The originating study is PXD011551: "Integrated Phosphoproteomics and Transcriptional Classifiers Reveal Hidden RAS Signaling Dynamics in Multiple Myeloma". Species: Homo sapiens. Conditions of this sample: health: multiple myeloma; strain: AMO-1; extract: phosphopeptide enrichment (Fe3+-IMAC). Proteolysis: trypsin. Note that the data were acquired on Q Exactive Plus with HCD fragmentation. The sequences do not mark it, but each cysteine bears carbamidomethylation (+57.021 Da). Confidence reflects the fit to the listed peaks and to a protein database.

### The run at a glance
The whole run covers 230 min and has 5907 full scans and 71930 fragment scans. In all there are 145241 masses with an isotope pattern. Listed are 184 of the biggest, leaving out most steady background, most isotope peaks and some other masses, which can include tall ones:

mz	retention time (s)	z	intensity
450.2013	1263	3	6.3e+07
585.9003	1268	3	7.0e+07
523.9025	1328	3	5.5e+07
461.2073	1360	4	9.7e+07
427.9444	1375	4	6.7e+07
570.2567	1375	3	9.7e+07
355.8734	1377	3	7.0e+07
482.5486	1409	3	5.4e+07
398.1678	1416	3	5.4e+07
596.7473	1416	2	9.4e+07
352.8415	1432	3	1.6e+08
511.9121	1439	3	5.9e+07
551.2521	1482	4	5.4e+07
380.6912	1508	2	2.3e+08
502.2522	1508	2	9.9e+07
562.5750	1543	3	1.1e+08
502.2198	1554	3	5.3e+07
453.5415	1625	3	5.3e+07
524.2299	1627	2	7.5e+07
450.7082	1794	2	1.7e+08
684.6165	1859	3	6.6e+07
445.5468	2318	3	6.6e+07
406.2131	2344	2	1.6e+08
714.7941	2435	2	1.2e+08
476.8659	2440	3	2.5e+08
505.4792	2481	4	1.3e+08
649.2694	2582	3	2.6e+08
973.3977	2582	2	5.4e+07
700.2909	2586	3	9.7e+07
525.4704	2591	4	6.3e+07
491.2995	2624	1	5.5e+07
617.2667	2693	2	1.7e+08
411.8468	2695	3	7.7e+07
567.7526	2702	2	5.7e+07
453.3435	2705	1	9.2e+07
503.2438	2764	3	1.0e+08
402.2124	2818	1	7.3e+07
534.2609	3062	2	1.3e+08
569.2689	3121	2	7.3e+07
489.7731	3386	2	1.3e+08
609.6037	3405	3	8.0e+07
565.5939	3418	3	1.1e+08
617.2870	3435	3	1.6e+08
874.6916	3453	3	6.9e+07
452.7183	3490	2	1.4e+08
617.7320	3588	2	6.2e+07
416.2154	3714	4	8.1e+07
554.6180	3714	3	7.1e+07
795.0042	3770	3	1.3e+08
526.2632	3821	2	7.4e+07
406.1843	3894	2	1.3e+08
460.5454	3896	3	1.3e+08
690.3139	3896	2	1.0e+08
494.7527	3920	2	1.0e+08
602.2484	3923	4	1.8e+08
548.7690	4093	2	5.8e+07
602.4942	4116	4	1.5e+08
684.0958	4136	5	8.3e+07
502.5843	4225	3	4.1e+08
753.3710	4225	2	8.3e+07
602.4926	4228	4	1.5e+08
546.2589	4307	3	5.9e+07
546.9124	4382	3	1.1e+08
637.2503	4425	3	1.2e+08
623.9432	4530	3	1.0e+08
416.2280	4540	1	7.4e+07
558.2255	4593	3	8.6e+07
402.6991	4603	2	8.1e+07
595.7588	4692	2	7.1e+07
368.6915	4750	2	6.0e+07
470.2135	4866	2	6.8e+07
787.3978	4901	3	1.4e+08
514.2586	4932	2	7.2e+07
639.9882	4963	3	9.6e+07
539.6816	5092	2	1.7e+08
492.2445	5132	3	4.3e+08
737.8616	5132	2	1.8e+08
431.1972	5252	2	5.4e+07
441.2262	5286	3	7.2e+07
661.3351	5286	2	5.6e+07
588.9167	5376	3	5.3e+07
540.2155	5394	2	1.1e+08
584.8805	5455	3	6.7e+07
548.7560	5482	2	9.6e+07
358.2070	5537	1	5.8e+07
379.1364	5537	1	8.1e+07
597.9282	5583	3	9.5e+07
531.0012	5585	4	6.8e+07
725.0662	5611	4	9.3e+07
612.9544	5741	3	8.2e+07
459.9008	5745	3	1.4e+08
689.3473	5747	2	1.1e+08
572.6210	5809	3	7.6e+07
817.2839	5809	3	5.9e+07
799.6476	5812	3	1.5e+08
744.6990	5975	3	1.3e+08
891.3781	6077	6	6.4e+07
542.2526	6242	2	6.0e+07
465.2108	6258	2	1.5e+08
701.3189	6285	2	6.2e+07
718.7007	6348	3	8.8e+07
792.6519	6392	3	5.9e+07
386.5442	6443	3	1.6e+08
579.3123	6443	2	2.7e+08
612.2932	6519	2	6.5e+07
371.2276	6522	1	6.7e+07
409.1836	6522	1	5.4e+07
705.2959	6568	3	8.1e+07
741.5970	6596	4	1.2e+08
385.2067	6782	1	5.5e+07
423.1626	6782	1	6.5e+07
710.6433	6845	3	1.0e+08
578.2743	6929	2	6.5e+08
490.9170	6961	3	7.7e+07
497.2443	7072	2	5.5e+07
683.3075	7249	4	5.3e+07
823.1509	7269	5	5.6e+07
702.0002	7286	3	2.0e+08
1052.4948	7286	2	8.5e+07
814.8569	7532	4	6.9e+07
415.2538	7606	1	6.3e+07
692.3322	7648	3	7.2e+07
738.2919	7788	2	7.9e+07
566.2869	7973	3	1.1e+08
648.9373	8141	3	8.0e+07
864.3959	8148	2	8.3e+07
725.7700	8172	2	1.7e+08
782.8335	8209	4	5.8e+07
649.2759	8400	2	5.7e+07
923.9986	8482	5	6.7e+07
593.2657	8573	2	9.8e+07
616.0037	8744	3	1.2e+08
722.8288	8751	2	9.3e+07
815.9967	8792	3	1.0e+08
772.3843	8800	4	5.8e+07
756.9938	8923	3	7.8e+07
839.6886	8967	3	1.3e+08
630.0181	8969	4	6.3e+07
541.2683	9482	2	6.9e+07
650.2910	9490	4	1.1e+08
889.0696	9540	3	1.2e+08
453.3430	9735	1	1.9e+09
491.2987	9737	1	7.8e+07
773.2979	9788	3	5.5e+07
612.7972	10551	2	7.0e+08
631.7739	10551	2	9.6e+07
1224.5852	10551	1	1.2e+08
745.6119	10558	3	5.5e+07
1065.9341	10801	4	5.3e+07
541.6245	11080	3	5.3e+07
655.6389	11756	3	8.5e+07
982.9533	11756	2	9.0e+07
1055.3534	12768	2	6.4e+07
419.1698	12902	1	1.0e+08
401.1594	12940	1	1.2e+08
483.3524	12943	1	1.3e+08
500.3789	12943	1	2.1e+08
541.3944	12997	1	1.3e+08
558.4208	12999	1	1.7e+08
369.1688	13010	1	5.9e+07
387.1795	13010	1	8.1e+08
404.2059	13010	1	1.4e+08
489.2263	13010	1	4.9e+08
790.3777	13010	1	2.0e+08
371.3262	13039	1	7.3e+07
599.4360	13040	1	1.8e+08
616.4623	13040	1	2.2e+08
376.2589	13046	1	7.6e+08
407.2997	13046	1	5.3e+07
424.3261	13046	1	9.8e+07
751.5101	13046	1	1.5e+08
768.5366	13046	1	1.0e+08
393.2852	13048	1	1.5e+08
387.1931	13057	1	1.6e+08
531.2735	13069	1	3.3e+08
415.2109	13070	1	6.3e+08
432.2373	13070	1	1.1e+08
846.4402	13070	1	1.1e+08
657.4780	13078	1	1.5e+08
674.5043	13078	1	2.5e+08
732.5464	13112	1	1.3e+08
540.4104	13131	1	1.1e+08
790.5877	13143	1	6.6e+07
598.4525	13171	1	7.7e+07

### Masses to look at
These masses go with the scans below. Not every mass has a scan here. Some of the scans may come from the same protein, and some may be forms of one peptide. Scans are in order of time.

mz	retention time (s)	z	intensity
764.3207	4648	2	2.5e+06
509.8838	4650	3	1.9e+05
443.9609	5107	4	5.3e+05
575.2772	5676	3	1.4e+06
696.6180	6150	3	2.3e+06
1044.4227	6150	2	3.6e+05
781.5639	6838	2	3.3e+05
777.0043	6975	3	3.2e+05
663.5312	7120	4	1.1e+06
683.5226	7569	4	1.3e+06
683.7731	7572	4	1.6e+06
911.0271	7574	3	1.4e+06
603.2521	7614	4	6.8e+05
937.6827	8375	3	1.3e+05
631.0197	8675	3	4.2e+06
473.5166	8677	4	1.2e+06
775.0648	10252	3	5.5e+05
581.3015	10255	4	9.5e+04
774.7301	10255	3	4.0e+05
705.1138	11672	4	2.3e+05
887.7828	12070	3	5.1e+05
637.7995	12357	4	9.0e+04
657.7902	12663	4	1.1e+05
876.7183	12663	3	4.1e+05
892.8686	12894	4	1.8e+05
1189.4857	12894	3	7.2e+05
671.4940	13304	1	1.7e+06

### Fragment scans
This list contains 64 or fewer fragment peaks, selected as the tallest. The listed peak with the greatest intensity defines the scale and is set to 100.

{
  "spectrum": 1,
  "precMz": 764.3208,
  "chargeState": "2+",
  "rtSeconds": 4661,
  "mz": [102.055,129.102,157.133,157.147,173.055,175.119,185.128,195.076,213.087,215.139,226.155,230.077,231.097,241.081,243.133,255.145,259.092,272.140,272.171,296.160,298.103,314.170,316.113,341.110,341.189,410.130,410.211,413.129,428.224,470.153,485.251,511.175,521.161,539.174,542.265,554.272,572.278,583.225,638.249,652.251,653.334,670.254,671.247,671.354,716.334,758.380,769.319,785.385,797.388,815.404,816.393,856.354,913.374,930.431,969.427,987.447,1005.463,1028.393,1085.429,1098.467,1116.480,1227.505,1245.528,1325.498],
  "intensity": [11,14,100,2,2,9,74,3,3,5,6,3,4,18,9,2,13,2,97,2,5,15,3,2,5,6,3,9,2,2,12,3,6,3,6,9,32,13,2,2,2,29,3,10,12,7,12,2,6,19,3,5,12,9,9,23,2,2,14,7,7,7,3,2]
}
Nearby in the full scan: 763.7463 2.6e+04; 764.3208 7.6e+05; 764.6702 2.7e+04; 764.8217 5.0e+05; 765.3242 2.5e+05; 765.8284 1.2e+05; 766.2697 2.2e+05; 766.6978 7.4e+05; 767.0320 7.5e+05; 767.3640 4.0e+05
Hits:
  ALEEGDGSVSGSS(ph)PR - 0.98
Source protein: Formin-binding protein 4 (FNBP4, Q8N3X1)
Fragment ions: 175.12: y1, 272.17: y2, 583.23: y5, 670.25: y6, 769.32: y7, 856.35: y8, 913.37: y9, 1085.43: y11, 185.13: b2, 314.17: b3, 255.15: y2-NH3, 341.19: y3-H3PO4, 428.22: y4-H3PO4, 485.25: y5-H3PO4, 572.28: y6-H3PO4, 758.38: y8-H3PO4, 815.40: y9-H3PO4, 930.43: y10-H3PO4, 987.45: y11-H3PO4, 1116.48: y12-H3PO4, 1245.53: y13-H3PO4, 1325.50: y13-H2O, 296.16: b3-H2O, 157.13: a2, 173.06: internal-GD, 215.14: internal-LE-CO, 230.08: internal-GDG, 231.10: internal-EE-CO, 241.08: internal-EE-H2O, 243.13: internal-LE, 259.09: internal-EE, 298.10: internal-EEG-H2O, 316.11: internal-EEG, 102.06: imm. E

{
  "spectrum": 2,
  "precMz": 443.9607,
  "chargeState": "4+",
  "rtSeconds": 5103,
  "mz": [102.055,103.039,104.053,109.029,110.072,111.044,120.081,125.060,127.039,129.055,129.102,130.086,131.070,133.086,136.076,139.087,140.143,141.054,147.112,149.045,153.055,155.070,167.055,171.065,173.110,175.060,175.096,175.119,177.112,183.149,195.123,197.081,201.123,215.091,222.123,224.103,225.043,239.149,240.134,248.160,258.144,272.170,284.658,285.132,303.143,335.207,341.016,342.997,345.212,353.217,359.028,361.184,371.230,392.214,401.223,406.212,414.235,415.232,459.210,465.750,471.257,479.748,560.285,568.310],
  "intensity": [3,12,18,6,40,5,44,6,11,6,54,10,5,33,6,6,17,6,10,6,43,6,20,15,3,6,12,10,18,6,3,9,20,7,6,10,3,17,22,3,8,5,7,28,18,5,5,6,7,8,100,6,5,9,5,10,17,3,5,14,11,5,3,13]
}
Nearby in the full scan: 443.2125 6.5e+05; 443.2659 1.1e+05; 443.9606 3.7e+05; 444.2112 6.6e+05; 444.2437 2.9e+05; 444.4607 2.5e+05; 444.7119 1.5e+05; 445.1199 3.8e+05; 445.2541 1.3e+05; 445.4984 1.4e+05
Hits:
  EKIPSHHFMPGS(ph)PTK - 0.95
Source protein: E3 ubiquitin-protein ligase MSL2 (MSL2, Q9HCI7)
Fragment ions: 147.11: y1, 248.16: y2, 345.21: y3, 173.11: y3++, 258.14: b2, 371.23: b3, 129.10: y1-H2O, 130.09: y1-NH3, 414.24: y4-H3PO4, 471.26: y5-H3PO4, 568.31: y6-H3PO4, 284.66: y6-H3PO4++, 240.13: b2-H2O, 353.22: b3-H2O, 177.11: b3-H2O++, 406.21: b7-H2O++, 479.75: b8-H2O++, 102.06: a1, 459.21: internal-PSHH, 104.05: imm. M, 110.07: imm. H, 120.08: imm. F

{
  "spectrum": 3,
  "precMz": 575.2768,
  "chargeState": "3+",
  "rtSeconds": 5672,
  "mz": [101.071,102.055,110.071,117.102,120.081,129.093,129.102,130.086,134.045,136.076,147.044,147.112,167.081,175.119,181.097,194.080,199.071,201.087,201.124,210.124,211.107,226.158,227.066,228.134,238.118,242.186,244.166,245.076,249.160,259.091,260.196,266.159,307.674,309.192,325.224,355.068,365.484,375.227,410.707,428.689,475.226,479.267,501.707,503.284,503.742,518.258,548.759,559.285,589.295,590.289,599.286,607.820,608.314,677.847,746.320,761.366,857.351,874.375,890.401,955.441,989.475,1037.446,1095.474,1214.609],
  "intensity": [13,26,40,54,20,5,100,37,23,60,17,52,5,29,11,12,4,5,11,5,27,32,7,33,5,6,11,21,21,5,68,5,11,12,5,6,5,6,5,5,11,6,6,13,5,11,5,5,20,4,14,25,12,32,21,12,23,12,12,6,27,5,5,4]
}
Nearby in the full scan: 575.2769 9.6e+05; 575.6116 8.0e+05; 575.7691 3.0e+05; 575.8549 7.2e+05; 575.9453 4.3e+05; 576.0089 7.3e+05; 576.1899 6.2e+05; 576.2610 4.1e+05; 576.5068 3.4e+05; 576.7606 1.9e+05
Hits:
  VQTT(ph)PKVEEEQDLK - 0.65
  VQT(ph)TPKVEEEQDLK - 0.30
Source protein: Formin-binding protein 4 (FNBP4, Q8N3X1)
Fragment ions (best match): 147.11: y1, 260.20: y2, 375.23: y3, 503.28: y4, 761.37: y6, 890.40: y7, 989.48: y8, 559.29: y9++, 1214.61: y10, 607.82: y10++, 228.13: b2, 129.10: y1-H2O, 130.09: y1-NH3, 242.19: y2-H2O, 210.12: b2-H2O, 211.11: b2-NH3, 325.22: internal-PKV, 101.07: imm. Q, 102.06: imm. E

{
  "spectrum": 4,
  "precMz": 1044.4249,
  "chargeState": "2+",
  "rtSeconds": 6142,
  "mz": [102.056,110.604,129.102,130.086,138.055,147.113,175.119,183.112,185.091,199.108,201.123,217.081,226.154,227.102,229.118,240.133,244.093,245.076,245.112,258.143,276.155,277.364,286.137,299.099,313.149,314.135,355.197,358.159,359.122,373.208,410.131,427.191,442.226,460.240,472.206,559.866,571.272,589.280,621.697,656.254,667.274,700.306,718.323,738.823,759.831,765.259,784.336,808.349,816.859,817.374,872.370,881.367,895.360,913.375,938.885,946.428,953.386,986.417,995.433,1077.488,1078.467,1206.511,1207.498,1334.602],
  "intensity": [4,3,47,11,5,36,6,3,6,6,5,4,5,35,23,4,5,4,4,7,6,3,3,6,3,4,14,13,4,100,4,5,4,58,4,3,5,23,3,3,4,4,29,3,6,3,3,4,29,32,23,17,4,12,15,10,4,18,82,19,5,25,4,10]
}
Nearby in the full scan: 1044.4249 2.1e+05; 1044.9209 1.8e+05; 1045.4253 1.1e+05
Hits:
  IDENS(ph)DKEMEVEESPEK - 0.99
Source protein: Formin-binding protein 4 (FNBP4, Q8N3X1)
Fragment ions: 147.11: y1, 276.16: y2, 373.21: y3, 460.24: y4, 589.28: y5, 718.32: y6, 946.43: y8, 1077.49: y9, 1206.51: y10, 1334.60: y11, 229.12: b2, 358.16: b3, 472.21: b4, 129.10: y1-H2O, 130.09: y1-NH3, 258.14: y2-H2O, 355.20: y3-H2O, 442.23: y4-H2O, 571.27: y5-H2O, 700.31: y6-H2O, 759.83: y13-H3PO4++, 816.86: y14-H3PO4++, 881.37: y15-H3PO4++, 938.89: y16-H3PO4++, 656.25: b6-H3PO4, 784.34: b7-H3PO4, 913.38: b8-H3PO4, 201.12: a2, 995.43: p-H3PO4++, 185.09: internal-SP, 199.11: internal-PE-CO, 217.08: internal-ES, 227.10: internal-PE, 244.09: internal-EN, 245.08: internal-DE, 314.14: internal-ESP, 359.12: internal-DEN, 102.06: imm. E

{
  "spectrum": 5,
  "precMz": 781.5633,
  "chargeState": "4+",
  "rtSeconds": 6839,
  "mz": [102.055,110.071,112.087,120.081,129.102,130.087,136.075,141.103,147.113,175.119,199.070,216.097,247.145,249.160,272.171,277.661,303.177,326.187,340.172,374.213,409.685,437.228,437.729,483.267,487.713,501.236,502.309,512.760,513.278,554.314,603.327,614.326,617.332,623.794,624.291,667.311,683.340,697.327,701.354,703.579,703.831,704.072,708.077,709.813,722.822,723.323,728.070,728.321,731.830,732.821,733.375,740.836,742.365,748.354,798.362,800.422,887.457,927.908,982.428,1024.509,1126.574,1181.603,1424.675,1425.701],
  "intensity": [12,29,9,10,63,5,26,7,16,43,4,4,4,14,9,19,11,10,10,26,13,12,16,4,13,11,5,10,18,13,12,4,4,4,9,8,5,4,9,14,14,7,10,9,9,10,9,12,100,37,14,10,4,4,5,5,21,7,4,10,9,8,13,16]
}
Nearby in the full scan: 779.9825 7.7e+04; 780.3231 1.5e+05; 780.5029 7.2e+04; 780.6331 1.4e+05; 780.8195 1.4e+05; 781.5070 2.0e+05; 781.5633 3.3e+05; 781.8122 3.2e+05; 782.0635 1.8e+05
Hits:
  RRATS(ph)PS(ph)S(ph)SVSGDFDDGHHSVSTPGPSR - 0.35
  RRATS(ph)PS(ph)SS(ph)VSGDFDDGHHSVSTPGPSR - 0.30
  RRATS(ph)PS(ph)SSVS(ph)GDFDDGHHSVSTPGPSR - 0.10
  another sequence or form - 0.25
Source protein: Protein polybromo-1 (PBRM1, Q86U86), if the peptide is right
Fragment ions (best match): 175.12: y1, 513.28: y5, 614.33: y6, 701.35: y7, 800.42: y8, 887.46: y9, 1024.51: y10, 512.76: y10++, 667.31: y13++, 798.36: y15++, 927.91: y18++, 683.34: y7-H2O, 554.31: b5-H3PO4, 277.66: b5-H3PO4++, 326.19: b6-H3PO4++, 409.69: b7-H3PO4++, 110.07: imm. H, 112.09: imm. R-NH3, 120.08: imm. F

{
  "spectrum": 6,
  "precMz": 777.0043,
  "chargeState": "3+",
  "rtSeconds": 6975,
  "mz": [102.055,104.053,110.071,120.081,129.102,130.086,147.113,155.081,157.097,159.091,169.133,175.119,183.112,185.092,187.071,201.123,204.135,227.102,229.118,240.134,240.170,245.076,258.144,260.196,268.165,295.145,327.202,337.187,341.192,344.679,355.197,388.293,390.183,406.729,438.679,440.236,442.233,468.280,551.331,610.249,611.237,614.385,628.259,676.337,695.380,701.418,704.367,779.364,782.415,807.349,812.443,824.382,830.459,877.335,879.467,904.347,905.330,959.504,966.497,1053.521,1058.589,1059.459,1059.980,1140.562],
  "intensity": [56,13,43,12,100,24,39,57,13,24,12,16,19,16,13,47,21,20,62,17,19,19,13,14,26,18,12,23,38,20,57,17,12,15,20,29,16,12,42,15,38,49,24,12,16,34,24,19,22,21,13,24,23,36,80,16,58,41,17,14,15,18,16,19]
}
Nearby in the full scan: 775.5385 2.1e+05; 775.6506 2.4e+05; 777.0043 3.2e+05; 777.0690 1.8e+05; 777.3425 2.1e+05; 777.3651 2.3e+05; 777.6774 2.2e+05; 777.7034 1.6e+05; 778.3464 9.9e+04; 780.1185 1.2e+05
Hits:
  IDENS(ph)DKEMEVEESPEKIK - 0.90
Source protein: Formin-binding protein 4 (FNBP4, Q8N3X1)
Fragment ions: 147.11: y1, 260.20: y2, 388.29: y3, 614.39: y5, 701.42: y6, 830.46: y7, 959.50: y8, 229.12: b2, 129.10: y1-H2O, 130.09: y1-NH3, 812.44: y7-H2O, 406.73: y7-H2O++, 201.12: a2, 337.19: internal-PEK-H2O, 355.20: internal-PEK, 468.28: internal-PEKI, 102.06: imm. E, 104.05: imm. M

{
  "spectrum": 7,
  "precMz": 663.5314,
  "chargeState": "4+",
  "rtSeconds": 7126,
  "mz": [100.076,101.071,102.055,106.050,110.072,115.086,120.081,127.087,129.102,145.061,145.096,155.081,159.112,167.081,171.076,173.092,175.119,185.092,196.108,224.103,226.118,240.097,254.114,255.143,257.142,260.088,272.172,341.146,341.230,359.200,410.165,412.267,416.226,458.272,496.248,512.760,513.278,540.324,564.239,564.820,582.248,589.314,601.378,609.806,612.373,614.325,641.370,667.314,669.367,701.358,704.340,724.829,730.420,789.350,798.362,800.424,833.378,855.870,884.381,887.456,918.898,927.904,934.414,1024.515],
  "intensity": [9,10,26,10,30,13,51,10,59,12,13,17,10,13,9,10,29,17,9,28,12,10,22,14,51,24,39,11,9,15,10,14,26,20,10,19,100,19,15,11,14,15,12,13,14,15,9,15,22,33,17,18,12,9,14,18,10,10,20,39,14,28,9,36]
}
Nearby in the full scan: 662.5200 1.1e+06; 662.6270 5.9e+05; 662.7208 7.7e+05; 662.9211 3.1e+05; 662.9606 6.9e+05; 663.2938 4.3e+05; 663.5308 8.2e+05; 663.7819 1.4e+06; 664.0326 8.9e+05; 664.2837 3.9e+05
Hits:
  ATS(ph)PSSSVSGDFDDGHHSVSTPGPSR - 0.45
  ATSPS(ph)SSVSGDFDDGHHSVSTPGPSR - 0.20
  ATSPSS(ph)SVSGDFDDGHHSVSTPGPSR - 0.15
  ATSPSSS(ph)VSGDFDDGHHSVSTPGPSR - 0.10
Source protein: Protein polybromo-1 (PBRM1, Q86U86)
Fragment ions (best match): 175.12: y1, 359.20: y3, 416.23: y4, 513.28: y5, 257.14: y5++, 614.33: y6, 701.36: y7, 800.42: y8, 887.46: y9, 1024.52: y10, 512.76: y10++, 609.81: y12++, 667.31: y13++, 724.83: y14++, 798.36: y15++, 855.87: y16++, 884.38: y17++, 927.90: y18++, 173.09: b2, 496.25: y5-NH3, 789.35: y15-H2O++, 918.90: y18-H2O++, 155.08: b2-H2O, 145.10: a2, 145.06: internal-SG, 167.08: internal-PS-H2O, 185.09: internal-PS, 260.09: internal-SGD, 110.07: imm. H, 120.08: imm. F

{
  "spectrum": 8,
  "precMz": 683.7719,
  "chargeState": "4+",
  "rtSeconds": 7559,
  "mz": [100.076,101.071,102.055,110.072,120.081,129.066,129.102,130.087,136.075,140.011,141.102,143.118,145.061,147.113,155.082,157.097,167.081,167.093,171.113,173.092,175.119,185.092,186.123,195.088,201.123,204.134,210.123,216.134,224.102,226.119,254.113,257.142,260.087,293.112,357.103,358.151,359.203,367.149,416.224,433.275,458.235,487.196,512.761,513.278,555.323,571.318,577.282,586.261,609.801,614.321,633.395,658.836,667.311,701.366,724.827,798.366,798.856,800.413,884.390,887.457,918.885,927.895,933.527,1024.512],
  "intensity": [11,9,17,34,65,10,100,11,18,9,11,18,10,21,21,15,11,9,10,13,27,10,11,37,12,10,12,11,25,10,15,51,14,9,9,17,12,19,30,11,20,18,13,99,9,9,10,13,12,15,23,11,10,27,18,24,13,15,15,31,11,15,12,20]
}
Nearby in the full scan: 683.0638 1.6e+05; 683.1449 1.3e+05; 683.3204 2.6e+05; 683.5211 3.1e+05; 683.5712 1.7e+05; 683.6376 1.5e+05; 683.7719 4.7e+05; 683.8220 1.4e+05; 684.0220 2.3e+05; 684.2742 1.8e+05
Hits:
  ATS(ph)PS(ph)SSVSGDFDDGHHSVSTPGPSR selected as M+1 - 0.20
  ATS(ph)PSS(ph)SVSGDFDDGHHSVSTPGPSR selected as M+1 - 0.15
  ATS(ph)PSSS(ph)VSGDFDDGHHSVSTPGPSR selected as M+1 - 0.15
  ATSPS(ph)S(ph)SVSGDFDDGHHSVSTPGPSR selected as M+1 - 0.10
  another sequence or form - 0.40
Source protein: Protein polybromo-1 (PBRM1, Q86U86), if the peptide is right
Fragment ions (best match): 175.12: y1, 359.20: y3, 416.22: y4, 513.28: y5, 257.14: y5++, 614.32: y6, 887.46: y9, 1024.51: y10, 512.76: y10++, 609.80: y12++, 667.31: y13++, 724.83: y14++, 798.37: y15++, 884.39: y17++, 927.90: y18++, 173.09: b2, 155.08: b2-H2O, 145.06: internal-SG, 157.10: internal-PS-CO, 167.08: internal-PS-H2O, 167.09: internal-GH-CO, 185.09: internal-PS, 195.09: internal-GH, 260.09: internal-SGD, 110.07: imm. H, 120.08: imm. F

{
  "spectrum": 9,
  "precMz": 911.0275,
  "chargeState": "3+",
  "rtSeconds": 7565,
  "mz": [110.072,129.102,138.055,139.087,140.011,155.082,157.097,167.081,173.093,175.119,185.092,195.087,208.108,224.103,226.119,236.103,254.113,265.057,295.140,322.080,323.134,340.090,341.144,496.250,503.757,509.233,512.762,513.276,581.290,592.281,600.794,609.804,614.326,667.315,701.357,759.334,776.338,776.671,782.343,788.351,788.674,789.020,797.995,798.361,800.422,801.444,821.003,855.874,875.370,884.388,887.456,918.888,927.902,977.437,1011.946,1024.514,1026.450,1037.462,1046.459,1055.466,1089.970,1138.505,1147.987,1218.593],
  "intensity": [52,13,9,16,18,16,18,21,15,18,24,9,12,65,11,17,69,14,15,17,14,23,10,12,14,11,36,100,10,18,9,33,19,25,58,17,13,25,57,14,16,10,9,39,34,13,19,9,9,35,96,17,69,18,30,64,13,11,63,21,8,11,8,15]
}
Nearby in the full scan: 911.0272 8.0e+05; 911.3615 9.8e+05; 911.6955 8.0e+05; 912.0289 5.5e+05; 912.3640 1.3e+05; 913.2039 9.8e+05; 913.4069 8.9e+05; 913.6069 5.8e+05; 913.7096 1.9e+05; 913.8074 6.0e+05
Hits:
  ATS(ph)PSSS(ph)VSGDFDDGHHSVSTPGPSR - 0.85
  ATS(ph)PSS(ph)SVSGDFDDGHHSVSTPGPSR - 0.05
Source protein: Protein polybromo-1 (PBRM1, Q86U86)
Fragment ions (best match): 175.12: y1, 513.28: y5, 614.33: y6, 701.36: y7, 800.42: y8, 887.46: y9, 1024.51: y10, 512.76: y10++, 581.29: y11++, 1218.59: y12, 609.80: y12++, 667.32: y13++, 798.36: y15++, 855.87: y16++, 884.39: y17++, 927.90: y18++, 977.44: y19++, 798.00: y23+++, 173.09: b2, 340.09: b3, 496.25: y5-NH3, 503.76: y10-H2O++, 600.79: y12-H2O++, 918.89: y18-H2O++, 1011.95: y20-H3PO4++, 1055.47: y21-H3PO4++, 155.08: b2-H2O, 322.08: b3-H2O, 157.10: internal-PS-CO, 167.08: internal-PS-H2O, 185.09: internal-PS, 195.09: internal-GH, 265.06: internal-S(ph)P, 110.07: imm. H

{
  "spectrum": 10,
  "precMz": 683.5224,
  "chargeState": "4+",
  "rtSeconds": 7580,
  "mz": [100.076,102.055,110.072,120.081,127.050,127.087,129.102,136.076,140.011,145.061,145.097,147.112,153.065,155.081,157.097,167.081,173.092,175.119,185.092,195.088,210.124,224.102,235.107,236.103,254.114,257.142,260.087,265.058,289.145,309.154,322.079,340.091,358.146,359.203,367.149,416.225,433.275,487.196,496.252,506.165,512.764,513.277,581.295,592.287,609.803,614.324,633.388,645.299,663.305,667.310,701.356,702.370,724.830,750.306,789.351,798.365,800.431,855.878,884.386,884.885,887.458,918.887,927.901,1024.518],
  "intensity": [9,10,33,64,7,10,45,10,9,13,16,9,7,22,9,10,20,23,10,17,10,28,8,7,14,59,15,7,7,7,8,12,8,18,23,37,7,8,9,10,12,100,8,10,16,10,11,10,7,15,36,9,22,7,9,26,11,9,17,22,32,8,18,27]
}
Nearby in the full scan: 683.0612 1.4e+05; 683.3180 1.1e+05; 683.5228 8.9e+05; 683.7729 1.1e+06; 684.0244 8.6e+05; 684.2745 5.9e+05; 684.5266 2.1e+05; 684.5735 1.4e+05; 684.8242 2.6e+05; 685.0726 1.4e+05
Hits:
  ATS(ph)PS(ph)SSVSGDFDDGHHSVSTPGPSR - 0.35
  ATS(ph)PSS(ph)SVSGDFDDGHHSVSTPGPSR - 0.25
  ATS(ph)PSSS(ph)VSGDFDDGHHSVSTPGPSR - 0.20
  AT(ph)S(ph)PSSSVSGDFDDGHHSVSTPGPSR - 0.05
Source protein: Protein polybromo-1 (PBRM1, Q86U86)
Fragment ions (best match): 175.12: y1, 359.20: y3, 416.23: y4, 513.28: y5, 257.14: y5++, 614.32: y6, 701.36: y7, 800.43: y8, 887.46: y9, 1024.52: y10, 512.76: y10++, 581.30: y11++, 609.80: y12++, 667.31: y13++, 724.83: y14++, 798.37: y15++, 855.88: y16++, 884.39: y17++, 927.90: y18++, 173.09: b2, 340.09: b3, 496.25: y5-NH3, 789.35: y15-H2O++, 155.08: b2-H2O, 322.08: b3-H2O, 506.17: b5-H3PO4, 145.10: a2, 127.05: internal-SG-H2O, 145.06: internal-SG, 157.10: internal-PS-CO, 167.08: internal-PS-H2O, 185.09: internal-PS, 195.09: internal-GH, 260.09: internal-SGD, 265.06: internal-S(ph)P, 110.07: imm. H, 120.08: imm. F, 884.89: y17++ 13C

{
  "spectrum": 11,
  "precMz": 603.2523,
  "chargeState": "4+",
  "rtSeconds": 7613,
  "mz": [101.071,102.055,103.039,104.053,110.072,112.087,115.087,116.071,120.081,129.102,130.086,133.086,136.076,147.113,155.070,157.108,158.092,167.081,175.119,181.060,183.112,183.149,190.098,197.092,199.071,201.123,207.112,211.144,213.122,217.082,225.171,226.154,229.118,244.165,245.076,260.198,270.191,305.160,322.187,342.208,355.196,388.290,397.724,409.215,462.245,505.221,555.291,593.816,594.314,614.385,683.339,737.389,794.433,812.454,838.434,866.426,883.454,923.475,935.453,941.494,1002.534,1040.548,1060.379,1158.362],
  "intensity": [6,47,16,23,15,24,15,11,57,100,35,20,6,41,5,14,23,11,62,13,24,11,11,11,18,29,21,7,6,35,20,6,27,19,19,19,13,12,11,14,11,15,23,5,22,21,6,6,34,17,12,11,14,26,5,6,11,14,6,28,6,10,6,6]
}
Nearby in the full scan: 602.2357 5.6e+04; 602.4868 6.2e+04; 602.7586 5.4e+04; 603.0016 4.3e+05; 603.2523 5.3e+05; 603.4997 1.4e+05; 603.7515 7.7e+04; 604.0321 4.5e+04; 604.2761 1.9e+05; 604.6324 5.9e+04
Hits:
  IDENS(ph)DKEMEVEES(ph)PEKIK selected as M+1 - 0.98
Source protein: Formin-binding protein 4 (FNBP4, Q8N3X1)
Fragment ions: 147.11: y1, 260.20: y2, 388.29: y3, 614.39: y5, 229.12: b2, 129.10: y1-H2O, 130.09: y1-NH3, 342.21: y6-H3PO4++, 812.45: y7-H3PO4, 941.49: y8-H3PO4, 1040.55: y9-H3PO4, 201.12: a2, 355.20: internal-PEK, 102.06: imm. E, 104.05: imm. M

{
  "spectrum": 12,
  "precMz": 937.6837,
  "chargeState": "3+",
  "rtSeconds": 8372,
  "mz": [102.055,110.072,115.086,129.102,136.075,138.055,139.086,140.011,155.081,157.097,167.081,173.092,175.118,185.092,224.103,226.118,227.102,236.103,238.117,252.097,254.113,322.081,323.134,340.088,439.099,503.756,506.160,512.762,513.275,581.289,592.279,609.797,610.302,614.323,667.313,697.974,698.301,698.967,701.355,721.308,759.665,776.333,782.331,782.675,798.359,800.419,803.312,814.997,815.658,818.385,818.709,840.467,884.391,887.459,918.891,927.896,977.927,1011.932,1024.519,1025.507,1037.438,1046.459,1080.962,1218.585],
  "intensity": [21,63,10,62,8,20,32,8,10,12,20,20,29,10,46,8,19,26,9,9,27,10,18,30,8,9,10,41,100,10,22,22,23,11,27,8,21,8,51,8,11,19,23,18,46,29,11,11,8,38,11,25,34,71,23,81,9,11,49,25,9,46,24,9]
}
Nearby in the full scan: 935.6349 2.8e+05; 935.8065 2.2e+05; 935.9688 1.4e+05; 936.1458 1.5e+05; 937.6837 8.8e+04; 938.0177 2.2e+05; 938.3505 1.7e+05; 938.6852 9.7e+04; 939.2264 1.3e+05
Hits:
  ATS(ph)PS(ph)SS(ph)VSGDFDDGHHSVSTPGPSR - 0.25
  ATS(ph)PSS(ph)S(ph)VSGDFDDGHHSVSTPGPSR - 0.20
  ATS(ph)PS(ph)S(ph)SVSGDFDDGHHSVSTPGPSR - 0.15
  ATS(ph)PS(ph)SSVS(ph)GDFDDGHHSVSTPGPSR - 0.10
  another sequence or form - 0.30
Source protein: Protein polybromo-1 (PBRM1, Q86U86), if the peptide is right
Fragment ions (best match): 175.12: y1, 513.28: y5, 614.32: y6, 701.36: y7, 800.42: y8, 887.46: y9, 1024.52: y10, 512.76: y10++, 581.29: y11++, 1218.59: y12, 609.80: y12++, 667.31: y13++, 798.36: y15++, 884.39: y17++, 927.90: y18++, 173.09: b2, 340.09: b3, 503.76: y10-H2O++, 918.89: y18-H2O++, 1011.93: y20-H3PO4++, 155.08: b2-H2O, 322.08: b3-H2O, 506.16: b5-H3PO4, 157.10: internal-PS-CO, 167.08: internal-PS-H2O, 185.09: internal-PS, 110.07: imm. H, 610.30: y12++ 13C

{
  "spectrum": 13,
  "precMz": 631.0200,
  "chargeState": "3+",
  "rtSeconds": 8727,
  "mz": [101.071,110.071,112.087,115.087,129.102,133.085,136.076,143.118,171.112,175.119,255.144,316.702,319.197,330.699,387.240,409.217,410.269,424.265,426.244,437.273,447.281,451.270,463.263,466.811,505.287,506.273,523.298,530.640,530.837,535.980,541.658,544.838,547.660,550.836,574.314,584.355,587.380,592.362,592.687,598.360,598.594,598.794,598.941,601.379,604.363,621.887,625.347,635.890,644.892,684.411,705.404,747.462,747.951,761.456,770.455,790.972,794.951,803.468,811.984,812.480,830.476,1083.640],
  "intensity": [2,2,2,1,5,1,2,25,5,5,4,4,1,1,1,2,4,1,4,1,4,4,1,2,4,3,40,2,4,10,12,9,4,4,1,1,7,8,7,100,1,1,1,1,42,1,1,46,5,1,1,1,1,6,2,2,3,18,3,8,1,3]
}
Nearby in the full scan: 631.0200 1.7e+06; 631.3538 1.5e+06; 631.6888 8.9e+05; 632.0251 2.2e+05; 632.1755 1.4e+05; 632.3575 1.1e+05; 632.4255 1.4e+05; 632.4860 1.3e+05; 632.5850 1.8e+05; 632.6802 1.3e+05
Hits:
  AVPGRRPILQLS(ph)PPGPR - 0.99
Source protein: Formin-binding protein 4 (FNBP4, Q8N3X1)
Fragment ions: 175.12: y1, 426.24: y4, 523.30: y5, 574.31: y15+++, 171.11: b2, 319.20: b6++, 424.27: b8++, 544.84: b10++, 601.38: b11++, 255.14: y2-NH3, 409.22: y4-NH3, 506.27: y5-NH3, 705.40: y7-H3PO4, 811.98: y15-H3PO4++, 635.89: b12-H3PO4++, 684.41: b13-H3PO4++, 761.46: b15-H3PO4++, 143.12: a2, 598.36: p-H3PO4+++, 625.35: p-NH3+++, 101.07: imm. Q, 112.09: imm. R-NH3

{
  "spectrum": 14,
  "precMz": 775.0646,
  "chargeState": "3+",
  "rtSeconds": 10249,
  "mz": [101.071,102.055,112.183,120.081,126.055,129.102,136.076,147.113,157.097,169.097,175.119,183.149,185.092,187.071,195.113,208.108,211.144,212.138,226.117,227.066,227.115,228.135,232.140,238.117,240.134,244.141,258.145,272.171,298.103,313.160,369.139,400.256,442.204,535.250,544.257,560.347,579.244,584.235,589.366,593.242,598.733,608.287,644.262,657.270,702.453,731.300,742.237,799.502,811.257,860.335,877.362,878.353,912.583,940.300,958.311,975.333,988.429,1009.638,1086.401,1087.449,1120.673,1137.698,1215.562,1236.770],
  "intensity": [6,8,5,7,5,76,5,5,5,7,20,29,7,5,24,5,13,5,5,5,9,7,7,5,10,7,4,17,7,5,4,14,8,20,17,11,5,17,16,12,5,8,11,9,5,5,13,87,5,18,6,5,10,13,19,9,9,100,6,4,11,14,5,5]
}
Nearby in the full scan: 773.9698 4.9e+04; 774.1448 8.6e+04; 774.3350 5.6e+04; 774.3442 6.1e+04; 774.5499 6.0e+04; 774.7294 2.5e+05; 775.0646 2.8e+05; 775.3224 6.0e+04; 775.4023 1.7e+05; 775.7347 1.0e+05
Hits:
  SRS(ph)ESDSEKVQPLPISTIIR selected as M+1 - 0.90
  SRSES(ph)DSEKVQPLPISTIIR selected as M+1 - 0.10
Source protein: E3 ubiquitin-protein ligase MSL2 (MSL2, Q9HCI7)
Fragment ions (best match): 175.12: y1, 589.37: y5, 702.45: y6, 799.50: y7, 400.26: y7++, 912.58: y8, 1009.64: y9, 1137.70: y10, 1236.77: y11, 244.14: b2, 742.24: b6, 958.31: b8, 1086.40: b9, 593.24: b10++, 657.27: b11++, 1120.67: y10-NH3, 560.35: y10-H2O++, 227.12: b2-NH3, 313.16: b3-H3PO4, 442.20: b4-H3PO4, 644.26: b6-H3PO4, 731.30: b7-H3PO4, 811.26: b7-H2O, 860.34: b8-H3PO4, 940.30: b8-H2O, 988.43: b9-H3PO4, 544.26: b10-H3PO4++, 584.24: b10-H2O++, 1215.56: b11-H3PO4, 608.29: b11-H3PO4++, 183.15: internal-PL-CO, 211.14: internal-PL, 226.12: internal-QP, 228.14: internal-VQ, 240.13: internal-EK-H2O, 258.15: internal-EK, 101.07: imm. Q, 102.06: imm. E

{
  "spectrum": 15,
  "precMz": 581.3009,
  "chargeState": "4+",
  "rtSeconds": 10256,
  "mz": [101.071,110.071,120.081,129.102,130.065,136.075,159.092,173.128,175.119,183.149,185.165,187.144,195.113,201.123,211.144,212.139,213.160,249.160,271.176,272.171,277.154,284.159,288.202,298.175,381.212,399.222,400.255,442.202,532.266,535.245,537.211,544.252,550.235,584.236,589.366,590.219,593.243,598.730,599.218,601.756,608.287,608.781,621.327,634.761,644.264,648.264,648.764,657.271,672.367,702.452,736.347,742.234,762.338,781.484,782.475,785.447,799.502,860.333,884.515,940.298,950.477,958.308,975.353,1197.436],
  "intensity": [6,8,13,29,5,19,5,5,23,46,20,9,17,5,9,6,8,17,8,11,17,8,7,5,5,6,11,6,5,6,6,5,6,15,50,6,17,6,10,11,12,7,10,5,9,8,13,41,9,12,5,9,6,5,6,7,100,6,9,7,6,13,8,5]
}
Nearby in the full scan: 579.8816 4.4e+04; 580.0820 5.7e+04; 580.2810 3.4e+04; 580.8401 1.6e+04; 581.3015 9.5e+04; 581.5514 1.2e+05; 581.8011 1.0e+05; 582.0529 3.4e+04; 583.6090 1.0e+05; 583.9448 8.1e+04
Hits:
  S(ph)RSESDSEKVQPLPISTIIR - 0.45
  SRS(ph)ESDSEKVQPLPISTIIR - 0.35
  SRSES(ph)DSEKVQPLPISTIIR - 0.15
Source protein: E3 ubiquitin-protein ligase MSL2 (MSL2, Q9HCI7)
Fragment ions (best match): 175.12: y1, 288.20: y2, 589.37: y5, 702.45: y6, 799.50: y7, 400.26: y7++, 742.23: b6, 958.31: b8, 593.24: b10++, 657.27: b11++, 762.34: b13++, 271.18: y2-NH3, 781.48: y7-H2O, 782.48: y7-NH3, 442.20: b4-H3PO4, 644.26: b6-H3PO4, 860.33: b8-H3PO4, 940.30: b8-H2O, 544.25: b10-H3PO4++, 584.24: b10-H2O++, 608.29: b11-H3PO4++, 648.26: b11-H2O++, 648.76: b11-NH3++, 173.13: internal-IS-CO, 183.15: internal-PL-CO, 201.12: internal-IS, 211.14: internal-PL, 298.18: internal-PIS, 399.22: internal-PIST, 101.07: imm. Q

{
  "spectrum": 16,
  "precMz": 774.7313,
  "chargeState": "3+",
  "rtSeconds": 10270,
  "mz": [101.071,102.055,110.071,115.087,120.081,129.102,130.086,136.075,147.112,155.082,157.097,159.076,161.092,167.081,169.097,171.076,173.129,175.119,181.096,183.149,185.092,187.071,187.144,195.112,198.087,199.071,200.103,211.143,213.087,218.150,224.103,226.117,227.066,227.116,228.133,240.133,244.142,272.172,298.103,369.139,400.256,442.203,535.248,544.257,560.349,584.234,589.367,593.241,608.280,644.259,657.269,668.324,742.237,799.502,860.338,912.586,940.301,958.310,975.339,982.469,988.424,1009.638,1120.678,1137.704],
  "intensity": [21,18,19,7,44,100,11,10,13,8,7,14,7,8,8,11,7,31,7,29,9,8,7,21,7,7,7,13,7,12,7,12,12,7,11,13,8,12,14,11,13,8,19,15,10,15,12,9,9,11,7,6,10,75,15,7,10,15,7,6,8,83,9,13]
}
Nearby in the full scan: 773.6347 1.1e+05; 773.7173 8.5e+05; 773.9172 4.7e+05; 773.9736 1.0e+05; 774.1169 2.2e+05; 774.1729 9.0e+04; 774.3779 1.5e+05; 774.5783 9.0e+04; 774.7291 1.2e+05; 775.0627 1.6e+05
Hits:
  SRS(ph)ESDSEKVQPLPISTIIR - 0.65
  SRSES(ph)DSEKVQPLPISTIIR - 0.25
  S(ph)RSESDSEKVQPLPISTIIR - 0.05
Source protein: E3 ubiquitin-protein ligase MSL2 (MSL2, Q9HCI7)
Fragment ions (best match): 175.12: y1, 589.37: y5, 799.50: y7, 400.26: y7++, 912.59: y8, 1009.64: y9, 1137.70: y10, 244.14: b2, 742.24: b6, 958.31: b8, 593.24: b10++, 657.27: b11++, 1120.68: y10-NH3, 560.35: y10-H2O++, 227.12: b2-NH3, 442.20: b4-H3PO4, 644.26: b6-H3PO4, 860.34: b8-H3PO4, 940.30: b8-H2O, 988.42: b9-H3PO4, 544.26: b10-H3PO4++, 584.23: b10-H2O++, 608.28: b11-H3PO4++, 183.15: internal-PL-CO, 211.14: internal-PL, 226.12: internal-QP, 228.13: internal-VQ, 101.07: imm. Q, 102.06: imm. E

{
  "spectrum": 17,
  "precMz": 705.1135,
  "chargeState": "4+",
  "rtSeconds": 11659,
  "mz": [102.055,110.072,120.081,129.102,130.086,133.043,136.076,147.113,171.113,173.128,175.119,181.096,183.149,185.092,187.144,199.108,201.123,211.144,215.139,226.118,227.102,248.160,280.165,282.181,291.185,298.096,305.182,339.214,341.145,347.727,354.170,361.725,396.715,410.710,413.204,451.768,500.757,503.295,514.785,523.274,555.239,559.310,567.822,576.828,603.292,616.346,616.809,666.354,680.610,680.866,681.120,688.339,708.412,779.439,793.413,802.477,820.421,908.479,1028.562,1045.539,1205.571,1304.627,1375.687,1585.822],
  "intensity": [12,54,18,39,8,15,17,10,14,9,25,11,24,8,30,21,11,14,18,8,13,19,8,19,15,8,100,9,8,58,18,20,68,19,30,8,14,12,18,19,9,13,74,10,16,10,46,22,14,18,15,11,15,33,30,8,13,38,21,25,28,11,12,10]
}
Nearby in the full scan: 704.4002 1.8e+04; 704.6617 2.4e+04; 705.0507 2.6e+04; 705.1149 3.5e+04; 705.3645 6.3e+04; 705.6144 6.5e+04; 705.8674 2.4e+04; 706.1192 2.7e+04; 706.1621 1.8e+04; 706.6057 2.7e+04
Hits:
  RRLS(ph)NLPTVDPIAVCHELYNTIR - 0.99
Source protein: Protein polybromo-1 (PBRM1, Q86U86)
Fragment ions: 175.12: y1, 503.30: y4, 666.35: y5, 779.44: y6, 908.48: y7, 1045.54: y8, 523.27: y8++, 1205.57: y9, 603.29: y9++, 1304.63: y10, 1375.69: y11, 688.34: y11++, 1585.82: y13, 793.41: y13++, 354.17: b5++, 820.42: b6, 410.71: b6++, 616.81: b10++, 248.16: b4-H3PO4++, 305.18: b5-H3PO4++, 361.73: b6-H3PO4++, 500.76: b8-H2O++, 567.82: b10-H3PO4++, 616.35: b11-H3PO4++, 708.41: b13-H3PO4++, 680.61: p-H3PO4++++, 171.11: internal-AV, 173.13: internal-TV-CO, 181.10: internal-PT-H2O, 183.15: internal-LP-CO, 187.14: internal-TI-CO, 199.11: internal-PT, 201.12: internal-TV, 211.14: internal-LP, 215.14: internal-TI, 282.18: internal-PIA, 298.10: internal-CH, 413.20: internal-PTVD, 102.06: imm. E, 110.07: imm. H, 133.04: imm. C(cam), 136.08: imm. Y, 680.87: p-H3PO4++++ 13C, 681.12: p-H3PO4++++ 13C2

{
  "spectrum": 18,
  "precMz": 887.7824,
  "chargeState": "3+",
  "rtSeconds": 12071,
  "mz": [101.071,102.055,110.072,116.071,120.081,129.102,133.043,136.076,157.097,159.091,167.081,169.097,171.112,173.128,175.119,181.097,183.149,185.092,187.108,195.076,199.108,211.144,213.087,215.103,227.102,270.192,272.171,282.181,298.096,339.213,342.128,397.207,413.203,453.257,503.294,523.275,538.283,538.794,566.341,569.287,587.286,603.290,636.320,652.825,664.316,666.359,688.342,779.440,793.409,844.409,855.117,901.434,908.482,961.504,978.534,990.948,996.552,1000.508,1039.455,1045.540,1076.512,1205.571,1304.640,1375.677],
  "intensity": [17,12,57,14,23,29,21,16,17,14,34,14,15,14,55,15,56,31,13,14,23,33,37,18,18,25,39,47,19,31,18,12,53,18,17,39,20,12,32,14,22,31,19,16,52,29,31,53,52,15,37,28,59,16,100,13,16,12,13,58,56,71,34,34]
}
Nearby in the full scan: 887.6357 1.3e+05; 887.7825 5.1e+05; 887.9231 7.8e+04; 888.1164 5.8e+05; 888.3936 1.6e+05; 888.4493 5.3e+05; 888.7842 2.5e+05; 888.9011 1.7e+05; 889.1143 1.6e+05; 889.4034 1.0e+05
Against scan 17, the neutral mass is about 156.10 Da lighter. The peaks in common include that scan's y8, y8++, y9, y9++, y10, y11, y11++ and y13++. Moved by the same mass: scan 17's b6 to 664.32 (b5 here).
Hits:
  RLS(ph)NLPTVDPIAVCHELYNTIR - 0.99
Source protein: Protein polybromo-1 (PBRM1, Q86U86)
Fragment ions: 175.12: y1, 503.29: y4, 666.36: y5, 779.44: y6, 908.48: y7, 1045.54: y8, 523.28: y8++, 1205.57: y9, 603.29: y9++, 1304.64: y10, 652.83: y10++, 1375.68: y11, 688.34: y11++, 793.41: y13++, 270.19: b2, 664.32: b5, 1076.51: b9, 587.29: b10++, 339.21: b3-H3PO4, 453.26: b4-H3PO4, 566.34: b5-H3PO4, 844.41: b7-H2O, 978.53: b9-H3PO4, 636.32: a5, 855.12: p-H3PO4+++, 171.11: internal-AV, 181.10: internal-PT-H2O, 183.15: internal-LP-CO, 185.09: internal-DP-CO, 187.11: internal-VD-CO, 199.11: internal-PT, 211.14: internal-LP, 213.09: internal-DP, 215.10: internal-VD, 282.18: internal-PIA, 298.10: internal-CH, 397.21: internal-DPIA, 413.20: internal-PTVD, 102.06: imm. E, 110.07: imm. H, 133.04: imm. C(cam), 136.08: imm. Y

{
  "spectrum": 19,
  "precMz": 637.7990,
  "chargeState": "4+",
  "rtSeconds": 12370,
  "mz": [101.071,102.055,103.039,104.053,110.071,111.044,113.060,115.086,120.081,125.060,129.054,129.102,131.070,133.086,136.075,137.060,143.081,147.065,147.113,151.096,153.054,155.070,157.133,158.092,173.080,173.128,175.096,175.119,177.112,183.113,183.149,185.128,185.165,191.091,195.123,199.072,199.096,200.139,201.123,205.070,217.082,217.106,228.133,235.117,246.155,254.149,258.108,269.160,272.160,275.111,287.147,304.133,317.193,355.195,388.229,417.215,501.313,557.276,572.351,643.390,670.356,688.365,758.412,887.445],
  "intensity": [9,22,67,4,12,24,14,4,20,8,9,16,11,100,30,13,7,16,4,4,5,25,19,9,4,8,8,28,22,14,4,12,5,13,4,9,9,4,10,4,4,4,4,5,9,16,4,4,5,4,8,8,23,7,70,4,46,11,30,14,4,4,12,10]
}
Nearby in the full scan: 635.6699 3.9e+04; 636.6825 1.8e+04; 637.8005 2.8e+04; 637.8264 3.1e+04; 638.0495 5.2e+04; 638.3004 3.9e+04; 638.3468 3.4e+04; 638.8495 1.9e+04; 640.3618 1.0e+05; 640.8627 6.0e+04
Hits:
  LSAITMALQYGS(ph)ESEEDAALAAAR - 0.40
  LSAITMALQYGSES(ph)EEDAALAAAR - 0.35
  LSAITMALQY(ph)GSESEEDAALAAAR - 0.15
  LSAIT(ph)MALQYGSESEEDAALAAAR - 0.10
Source protein: Protein polybromo-1 (PBRM1, Q86U86)
Fragment ions (best match): 175.12: y1, 246.16: y2, 317.19: y3, 388.23: y4, 501.31: y5, 572.35: y6, 643.39: y7, 758.41: y8, 887.45: y9, 201.12: b2, 272.16: b3, 688.37: b7, 158.09: y1-NH3, 183.11: b2-H2O, 254.15: b3-H2O, 670.36: b7-H2O, 173.13: a2, 258.11: internal-DAA, 304.13: internal-TMA, 417.22: internal-AITM, 101.07: imm. Q, 102.06: imm. E, 104.05: imm. M, 136.08: imm. Y

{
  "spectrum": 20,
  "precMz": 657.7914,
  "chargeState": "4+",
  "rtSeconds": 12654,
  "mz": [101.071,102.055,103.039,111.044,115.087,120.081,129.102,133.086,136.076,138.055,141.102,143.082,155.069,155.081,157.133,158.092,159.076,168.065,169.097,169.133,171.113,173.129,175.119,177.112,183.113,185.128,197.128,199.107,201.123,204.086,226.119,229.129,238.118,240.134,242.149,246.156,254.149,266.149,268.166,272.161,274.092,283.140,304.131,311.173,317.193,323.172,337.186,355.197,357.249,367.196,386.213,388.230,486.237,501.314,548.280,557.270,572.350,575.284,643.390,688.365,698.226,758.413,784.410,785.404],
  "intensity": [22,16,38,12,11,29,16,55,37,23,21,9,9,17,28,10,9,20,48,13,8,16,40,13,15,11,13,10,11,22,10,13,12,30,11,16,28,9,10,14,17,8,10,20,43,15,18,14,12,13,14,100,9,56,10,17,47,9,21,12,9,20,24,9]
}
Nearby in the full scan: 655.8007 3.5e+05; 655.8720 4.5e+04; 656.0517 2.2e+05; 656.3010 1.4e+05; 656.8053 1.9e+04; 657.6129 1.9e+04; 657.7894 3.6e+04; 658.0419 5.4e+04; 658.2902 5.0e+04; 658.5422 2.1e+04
Hits:
  LSAITMALQYGS(ph)ES(ph)EEDAALAAAR - 0.50
  LSAITMALQY(ph)GSES(ph)EEDAALAAAR - 0.15
  LSAITMALQY(ph)GS(ph)ESEEDAALAAAR - 0.10
  LSAIT(ph)MALQYGSES(ph)EEDAALAAAR - 0.05
  another sequence or form - 0.20
Source protein: Protein polybromo-1 (PBRM1, Q86U86)
Fragment ions (best match): 175.12: y1, 246.16: y2, 317.19: y3, 388.23: y4, 501.31: y5, 572.35: y6, 643.39: y7, 758.41: y8, 201.12: b2, 272.16: b3, 688.37: b7, 158.09: y1-NH3, 229.13: y2-NH3, 183.11: b2-H2O, 254.15: b3-H2O, 173.13: a2, 304.13: internal-TMA, 101.07: imm. Q, 102.06: imm. E, 136.08: imm. Y

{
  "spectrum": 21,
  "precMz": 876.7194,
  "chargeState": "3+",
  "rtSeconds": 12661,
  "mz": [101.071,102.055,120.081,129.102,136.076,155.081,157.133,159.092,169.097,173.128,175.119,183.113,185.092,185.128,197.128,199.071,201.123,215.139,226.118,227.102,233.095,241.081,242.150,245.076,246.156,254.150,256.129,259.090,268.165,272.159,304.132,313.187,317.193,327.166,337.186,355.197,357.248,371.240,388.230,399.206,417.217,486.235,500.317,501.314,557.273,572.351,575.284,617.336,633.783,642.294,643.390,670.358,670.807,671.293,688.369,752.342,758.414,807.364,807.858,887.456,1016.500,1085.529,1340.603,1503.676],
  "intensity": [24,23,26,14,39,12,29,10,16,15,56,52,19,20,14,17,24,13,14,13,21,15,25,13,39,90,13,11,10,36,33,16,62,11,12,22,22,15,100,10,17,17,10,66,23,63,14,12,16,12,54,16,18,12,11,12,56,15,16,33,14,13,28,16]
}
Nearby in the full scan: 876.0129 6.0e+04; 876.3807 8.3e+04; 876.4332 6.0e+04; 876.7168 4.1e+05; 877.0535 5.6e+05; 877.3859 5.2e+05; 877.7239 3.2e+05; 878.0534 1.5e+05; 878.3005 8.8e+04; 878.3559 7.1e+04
Hits:
  LSAITMALQYGS(ph)ES(ph)EEDAALAAAR - 0.80
  LSAITMALQY(ph)GSES(ph)EEDAALAAAR - 0.15
Source protein: Protein polybromo-1 (PBRM1, Q86U86)
Fragment ions (best match): 175.12: y1, 246.16: y2, 317.19: y3, 388.23: y4, 501.31: y5, 572.35: y6, 643.39: y7, 758.41: y8, 887.46: y9, 1016.50: y10, 201.12: b2, 272.16: b3, 617.34: b6, 688.37: b7, 1085.53: y11-H3PO4, 183.11: b2-H2O, 254.15: b3-H2O, 670.36: b7-H2O, 173.13: a2, 157.13: internal-AI-CO, 185.13: internal-AI, 197.13: internal-IT-H2O, 215.14: internal-IT, 233.10: internal-TM, 241.08: internal-EE-H2O, 242.15: internal-LQ, 245.08: internal-ED, 259.09: internal-EE, 304.13: internal-TMA, 313.19: internal-ALQ, 417.22: internal-AITM, 101.07: imm. Q, 102.06: imm. E, 136.08: imm. Y

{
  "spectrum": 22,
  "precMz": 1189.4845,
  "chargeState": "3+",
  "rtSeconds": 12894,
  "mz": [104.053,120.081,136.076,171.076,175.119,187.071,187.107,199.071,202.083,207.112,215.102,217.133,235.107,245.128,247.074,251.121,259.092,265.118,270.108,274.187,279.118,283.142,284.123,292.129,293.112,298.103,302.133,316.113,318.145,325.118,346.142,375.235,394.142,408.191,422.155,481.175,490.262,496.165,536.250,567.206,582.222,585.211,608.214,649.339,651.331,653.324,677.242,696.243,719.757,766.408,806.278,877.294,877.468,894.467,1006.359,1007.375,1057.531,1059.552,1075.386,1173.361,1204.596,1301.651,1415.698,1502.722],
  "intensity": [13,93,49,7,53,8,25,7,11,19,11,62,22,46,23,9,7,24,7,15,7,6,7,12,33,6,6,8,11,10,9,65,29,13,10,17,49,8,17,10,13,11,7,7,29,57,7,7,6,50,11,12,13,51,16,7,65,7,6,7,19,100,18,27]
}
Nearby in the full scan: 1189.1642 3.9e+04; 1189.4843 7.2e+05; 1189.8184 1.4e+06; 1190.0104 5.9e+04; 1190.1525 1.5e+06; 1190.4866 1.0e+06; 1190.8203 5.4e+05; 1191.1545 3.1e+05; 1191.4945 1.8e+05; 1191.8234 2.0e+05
Hits:
  YEEGES(ph)EAES(ph)ITSFMDVSNPFYQLYDTVR - 0.35
  YEEGES(ph)EAESITS(ph)FMDVSNPFYQLYDTVR - 0.30
  YEEGESEAES(ph)ITS(ph)FMDVSNPFYQLYDTVR - 0.10
  YEEGES(ph)EAESIT(ph)SFMDVSNPFYQLYDTVR - 0.10
Source protein: Protein polybromo-1 (PBRM1, Q86U86)
Fragment ions (best match): 175.12: y1, 274.19: y2, 375.24: y3, 490.26: y4, 653.32: y5, 766.41: y6, 894.47: y7, 1057.53: y8, 1204.60: y9, 1301.65: y10, 651.33: y10++, 1415.70: y11, 1502.72: y12, 293.11: b2, 422.16: b3, 608.21: b5, 677.24: b6-H3PO4, 806.28: b7-H3PO4, 1006.36: b9-H3PO4, 1173.36: b10-H3PO4, 265.12: a2, 187.07: internal-EG, 187.11: internal-VS, 202.08: internal-SN, 207.11: internal-SF-CO, 215.10: internal-DV, 217.13: internal-PF-CO, 235.11: internal-SF, 245.13: internal-PF, 247.07: internal-MD, 251.12: internal-FM-CO, 259.09: internal-EE, 279.12: internal-FM, 284.12: internal-DVS-H2O, 292.13: internal-YQ, 298.10: internal-EEG-H2O, 302.13: internal-DVS, 316.11: internal-EEG, 346.14: internal-MDV, 394.14: internal-FMD, 408.19: internal-PFY, 481.18: internal-SFMD, 536.25: internal-PFYQ, 104.05: imm. M, 120.08: imm. F, 136.08: imm. Y

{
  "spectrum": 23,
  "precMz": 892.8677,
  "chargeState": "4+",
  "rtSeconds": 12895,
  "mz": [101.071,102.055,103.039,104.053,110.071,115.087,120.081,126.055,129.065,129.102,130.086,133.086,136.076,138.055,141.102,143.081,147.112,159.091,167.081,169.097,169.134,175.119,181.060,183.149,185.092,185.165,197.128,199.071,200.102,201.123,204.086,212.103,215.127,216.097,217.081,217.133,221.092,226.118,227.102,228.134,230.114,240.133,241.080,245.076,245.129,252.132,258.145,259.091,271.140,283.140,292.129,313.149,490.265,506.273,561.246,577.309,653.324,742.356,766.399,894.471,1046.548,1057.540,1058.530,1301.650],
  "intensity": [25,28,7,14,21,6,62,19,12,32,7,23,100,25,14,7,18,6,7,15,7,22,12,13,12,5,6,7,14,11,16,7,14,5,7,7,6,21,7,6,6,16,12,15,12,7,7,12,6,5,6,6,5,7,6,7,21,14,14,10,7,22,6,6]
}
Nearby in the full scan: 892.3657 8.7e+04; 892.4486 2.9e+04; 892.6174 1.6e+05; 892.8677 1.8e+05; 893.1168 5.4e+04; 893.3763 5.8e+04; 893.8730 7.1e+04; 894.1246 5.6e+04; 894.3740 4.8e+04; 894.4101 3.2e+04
Hits:
  YEEGES(ph)EAES(ph)ITSFMDVSNPFYQLYDTVR selected as M+2 - 0.15
  YEEGESEAES(ph)ITS(ph)FMDVSNPFYQLYDTVR selected as M+2 - 0.10
  YEEGES(ph)EAESITS(ph)FMDVSNPFYQLYDTVR selected as M+2 - 0.10
  YEEGESEAES(ph)ITSFMDVS(ph)NPFYQLYDTVR selected as M+2 - 0.10
  another sequence or form - 0.55
Source protein: Protein polybromo-1 (PBRM1, Q86U86), if the peptide is right
Fragment ions (best match): 175.12: y1, 490.27: y4, 653.32: y5, 766.40: y6, 894.47: y7, 1057.54: y8, 1301.65: y10, 101.07: imm. Q, 102.06: imm. E, 104.05: imm. M, 120.08: imm. F, 136.08: imm. Y

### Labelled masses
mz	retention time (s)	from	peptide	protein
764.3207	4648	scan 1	ALEEGDGSVSGSS(ph)PR	FNBP4
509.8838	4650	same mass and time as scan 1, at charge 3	ALEEGDGSVSGSS(ph)PR	FNBP4
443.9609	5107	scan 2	EKIPSHHFMPGS(ph)PTK	MSL2
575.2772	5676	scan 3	VQTT(ph)PKVEEEQDLK (site uncertain)	FNBP4
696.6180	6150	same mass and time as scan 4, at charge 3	IDENS(ph)DKEMEVEESPEK	FNBP4
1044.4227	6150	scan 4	IDENS(ph)DKEMEVEESPEK	FNBP4
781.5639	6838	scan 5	RRATS(ph)PS(ph)S(ph)SVSGDFDDGHHSVSTPGPSR (only a guess)	PBRM1, if the peptide is right
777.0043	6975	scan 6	IDENS(ph)DKEMEVEESPEKIK	FNBP4
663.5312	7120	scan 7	ATS(ph)PSSSVSGDFDDGHHSVSTPGPSR (site uncertain)	PBRM1
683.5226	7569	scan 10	ATS(ph)PS(ph)SSVSGDFDDGHHSVSTPGPSR (site uncertain)	PBRM1
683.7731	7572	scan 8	ATS(ph)PS(ph)SSVSGDFDDGHHSVSTPGPSR selected as M+1 (only a guess)	PBRM1, if the peptide is right
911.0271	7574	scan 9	ATS(ph)PSSS(ph)VSGDFDDGHHSVSTPGPSR (site uncertain)	PBRM1
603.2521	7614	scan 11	IDENS(ph)DKEMEVEES(ph)PEKIK selected as M+1	FNBP4
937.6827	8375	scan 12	ATS(ph)PS(ph)SS(ph)VSGDFDDGHHSVSTPGPSR (only a guess)	PBRM1, if the peptide is right
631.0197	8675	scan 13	AVPGRRPILQLS(ph)PPGPR	FNBP4
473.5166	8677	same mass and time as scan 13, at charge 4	AVPGRRPILQLS(ph)PPGPR	FNBP4
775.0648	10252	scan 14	SRS(ph)ESDSEKVQPLPISTIIR selected as M+1 (site uncertain)	MSL2
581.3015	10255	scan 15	S(ph)RSESDSEKVQPLPISTIIR (site uncertain)	MSL2
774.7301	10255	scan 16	SRS(ph)ESDSEKVQPLPISTIIR (site uncertain)	MSL2
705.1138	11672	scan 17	RRLS(ph)NLPTVDPIAVCHELYNTIR	PBRM1
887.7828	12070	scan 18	RLS(ph)NLPTVDPIAVCHELYNTIR	PBRM1
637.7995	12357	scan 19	LSAITMALQYGS(ph)ESEEDAALAAAR (site uncertain)	PBRM1
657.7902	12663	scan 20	LSAITMALQYGS(ph)ES(ph)EEDAALAAAR (site uncertain)	PBRM1
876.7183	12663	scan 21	LSAITMALQYGS(ph)ES(ph)EEDAALAAAR (site uncertain)	PBRM1
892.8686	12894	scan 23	YEEGES(ph)EAES(ph)ITSFMDVSNPFYQLYDTVR selected as M+2 (only a guess)	PBRM1, if the peptide is right
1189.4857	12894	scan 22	YEEGES(ph)EAES(ph)ITSFMDVSNPFYQLYDTVR (site uncertain)	PBRM1
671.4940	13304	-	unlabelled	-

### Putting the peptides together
- Scans 1, 3, 4, 6, 11 and 13: 5 peptides of Formin-binding protein 4 (FNBP4, Q8N3X1). These scans cover residues 7-23, 420-434 and 495-527 of its 1017 residues.
- Scans 2, 14, 15 and 16: 2 peptides of E3 ubiquitin-protein ligase MSL2 (MSL2, Q9HCI7). These scans cover residues 343-362 and 436-450 of its 577 residues.
- Scans 7, 9, 10, 17, 18, 19, 20, 21 and 22: 5 peptides of Protein polybromo-1 (PBRM1, Q86U86). These scans cover residues 8-33, 36-58 and 342-394 of its 1689 residues. Scans 5, 8, 12 and 23 may belong here too.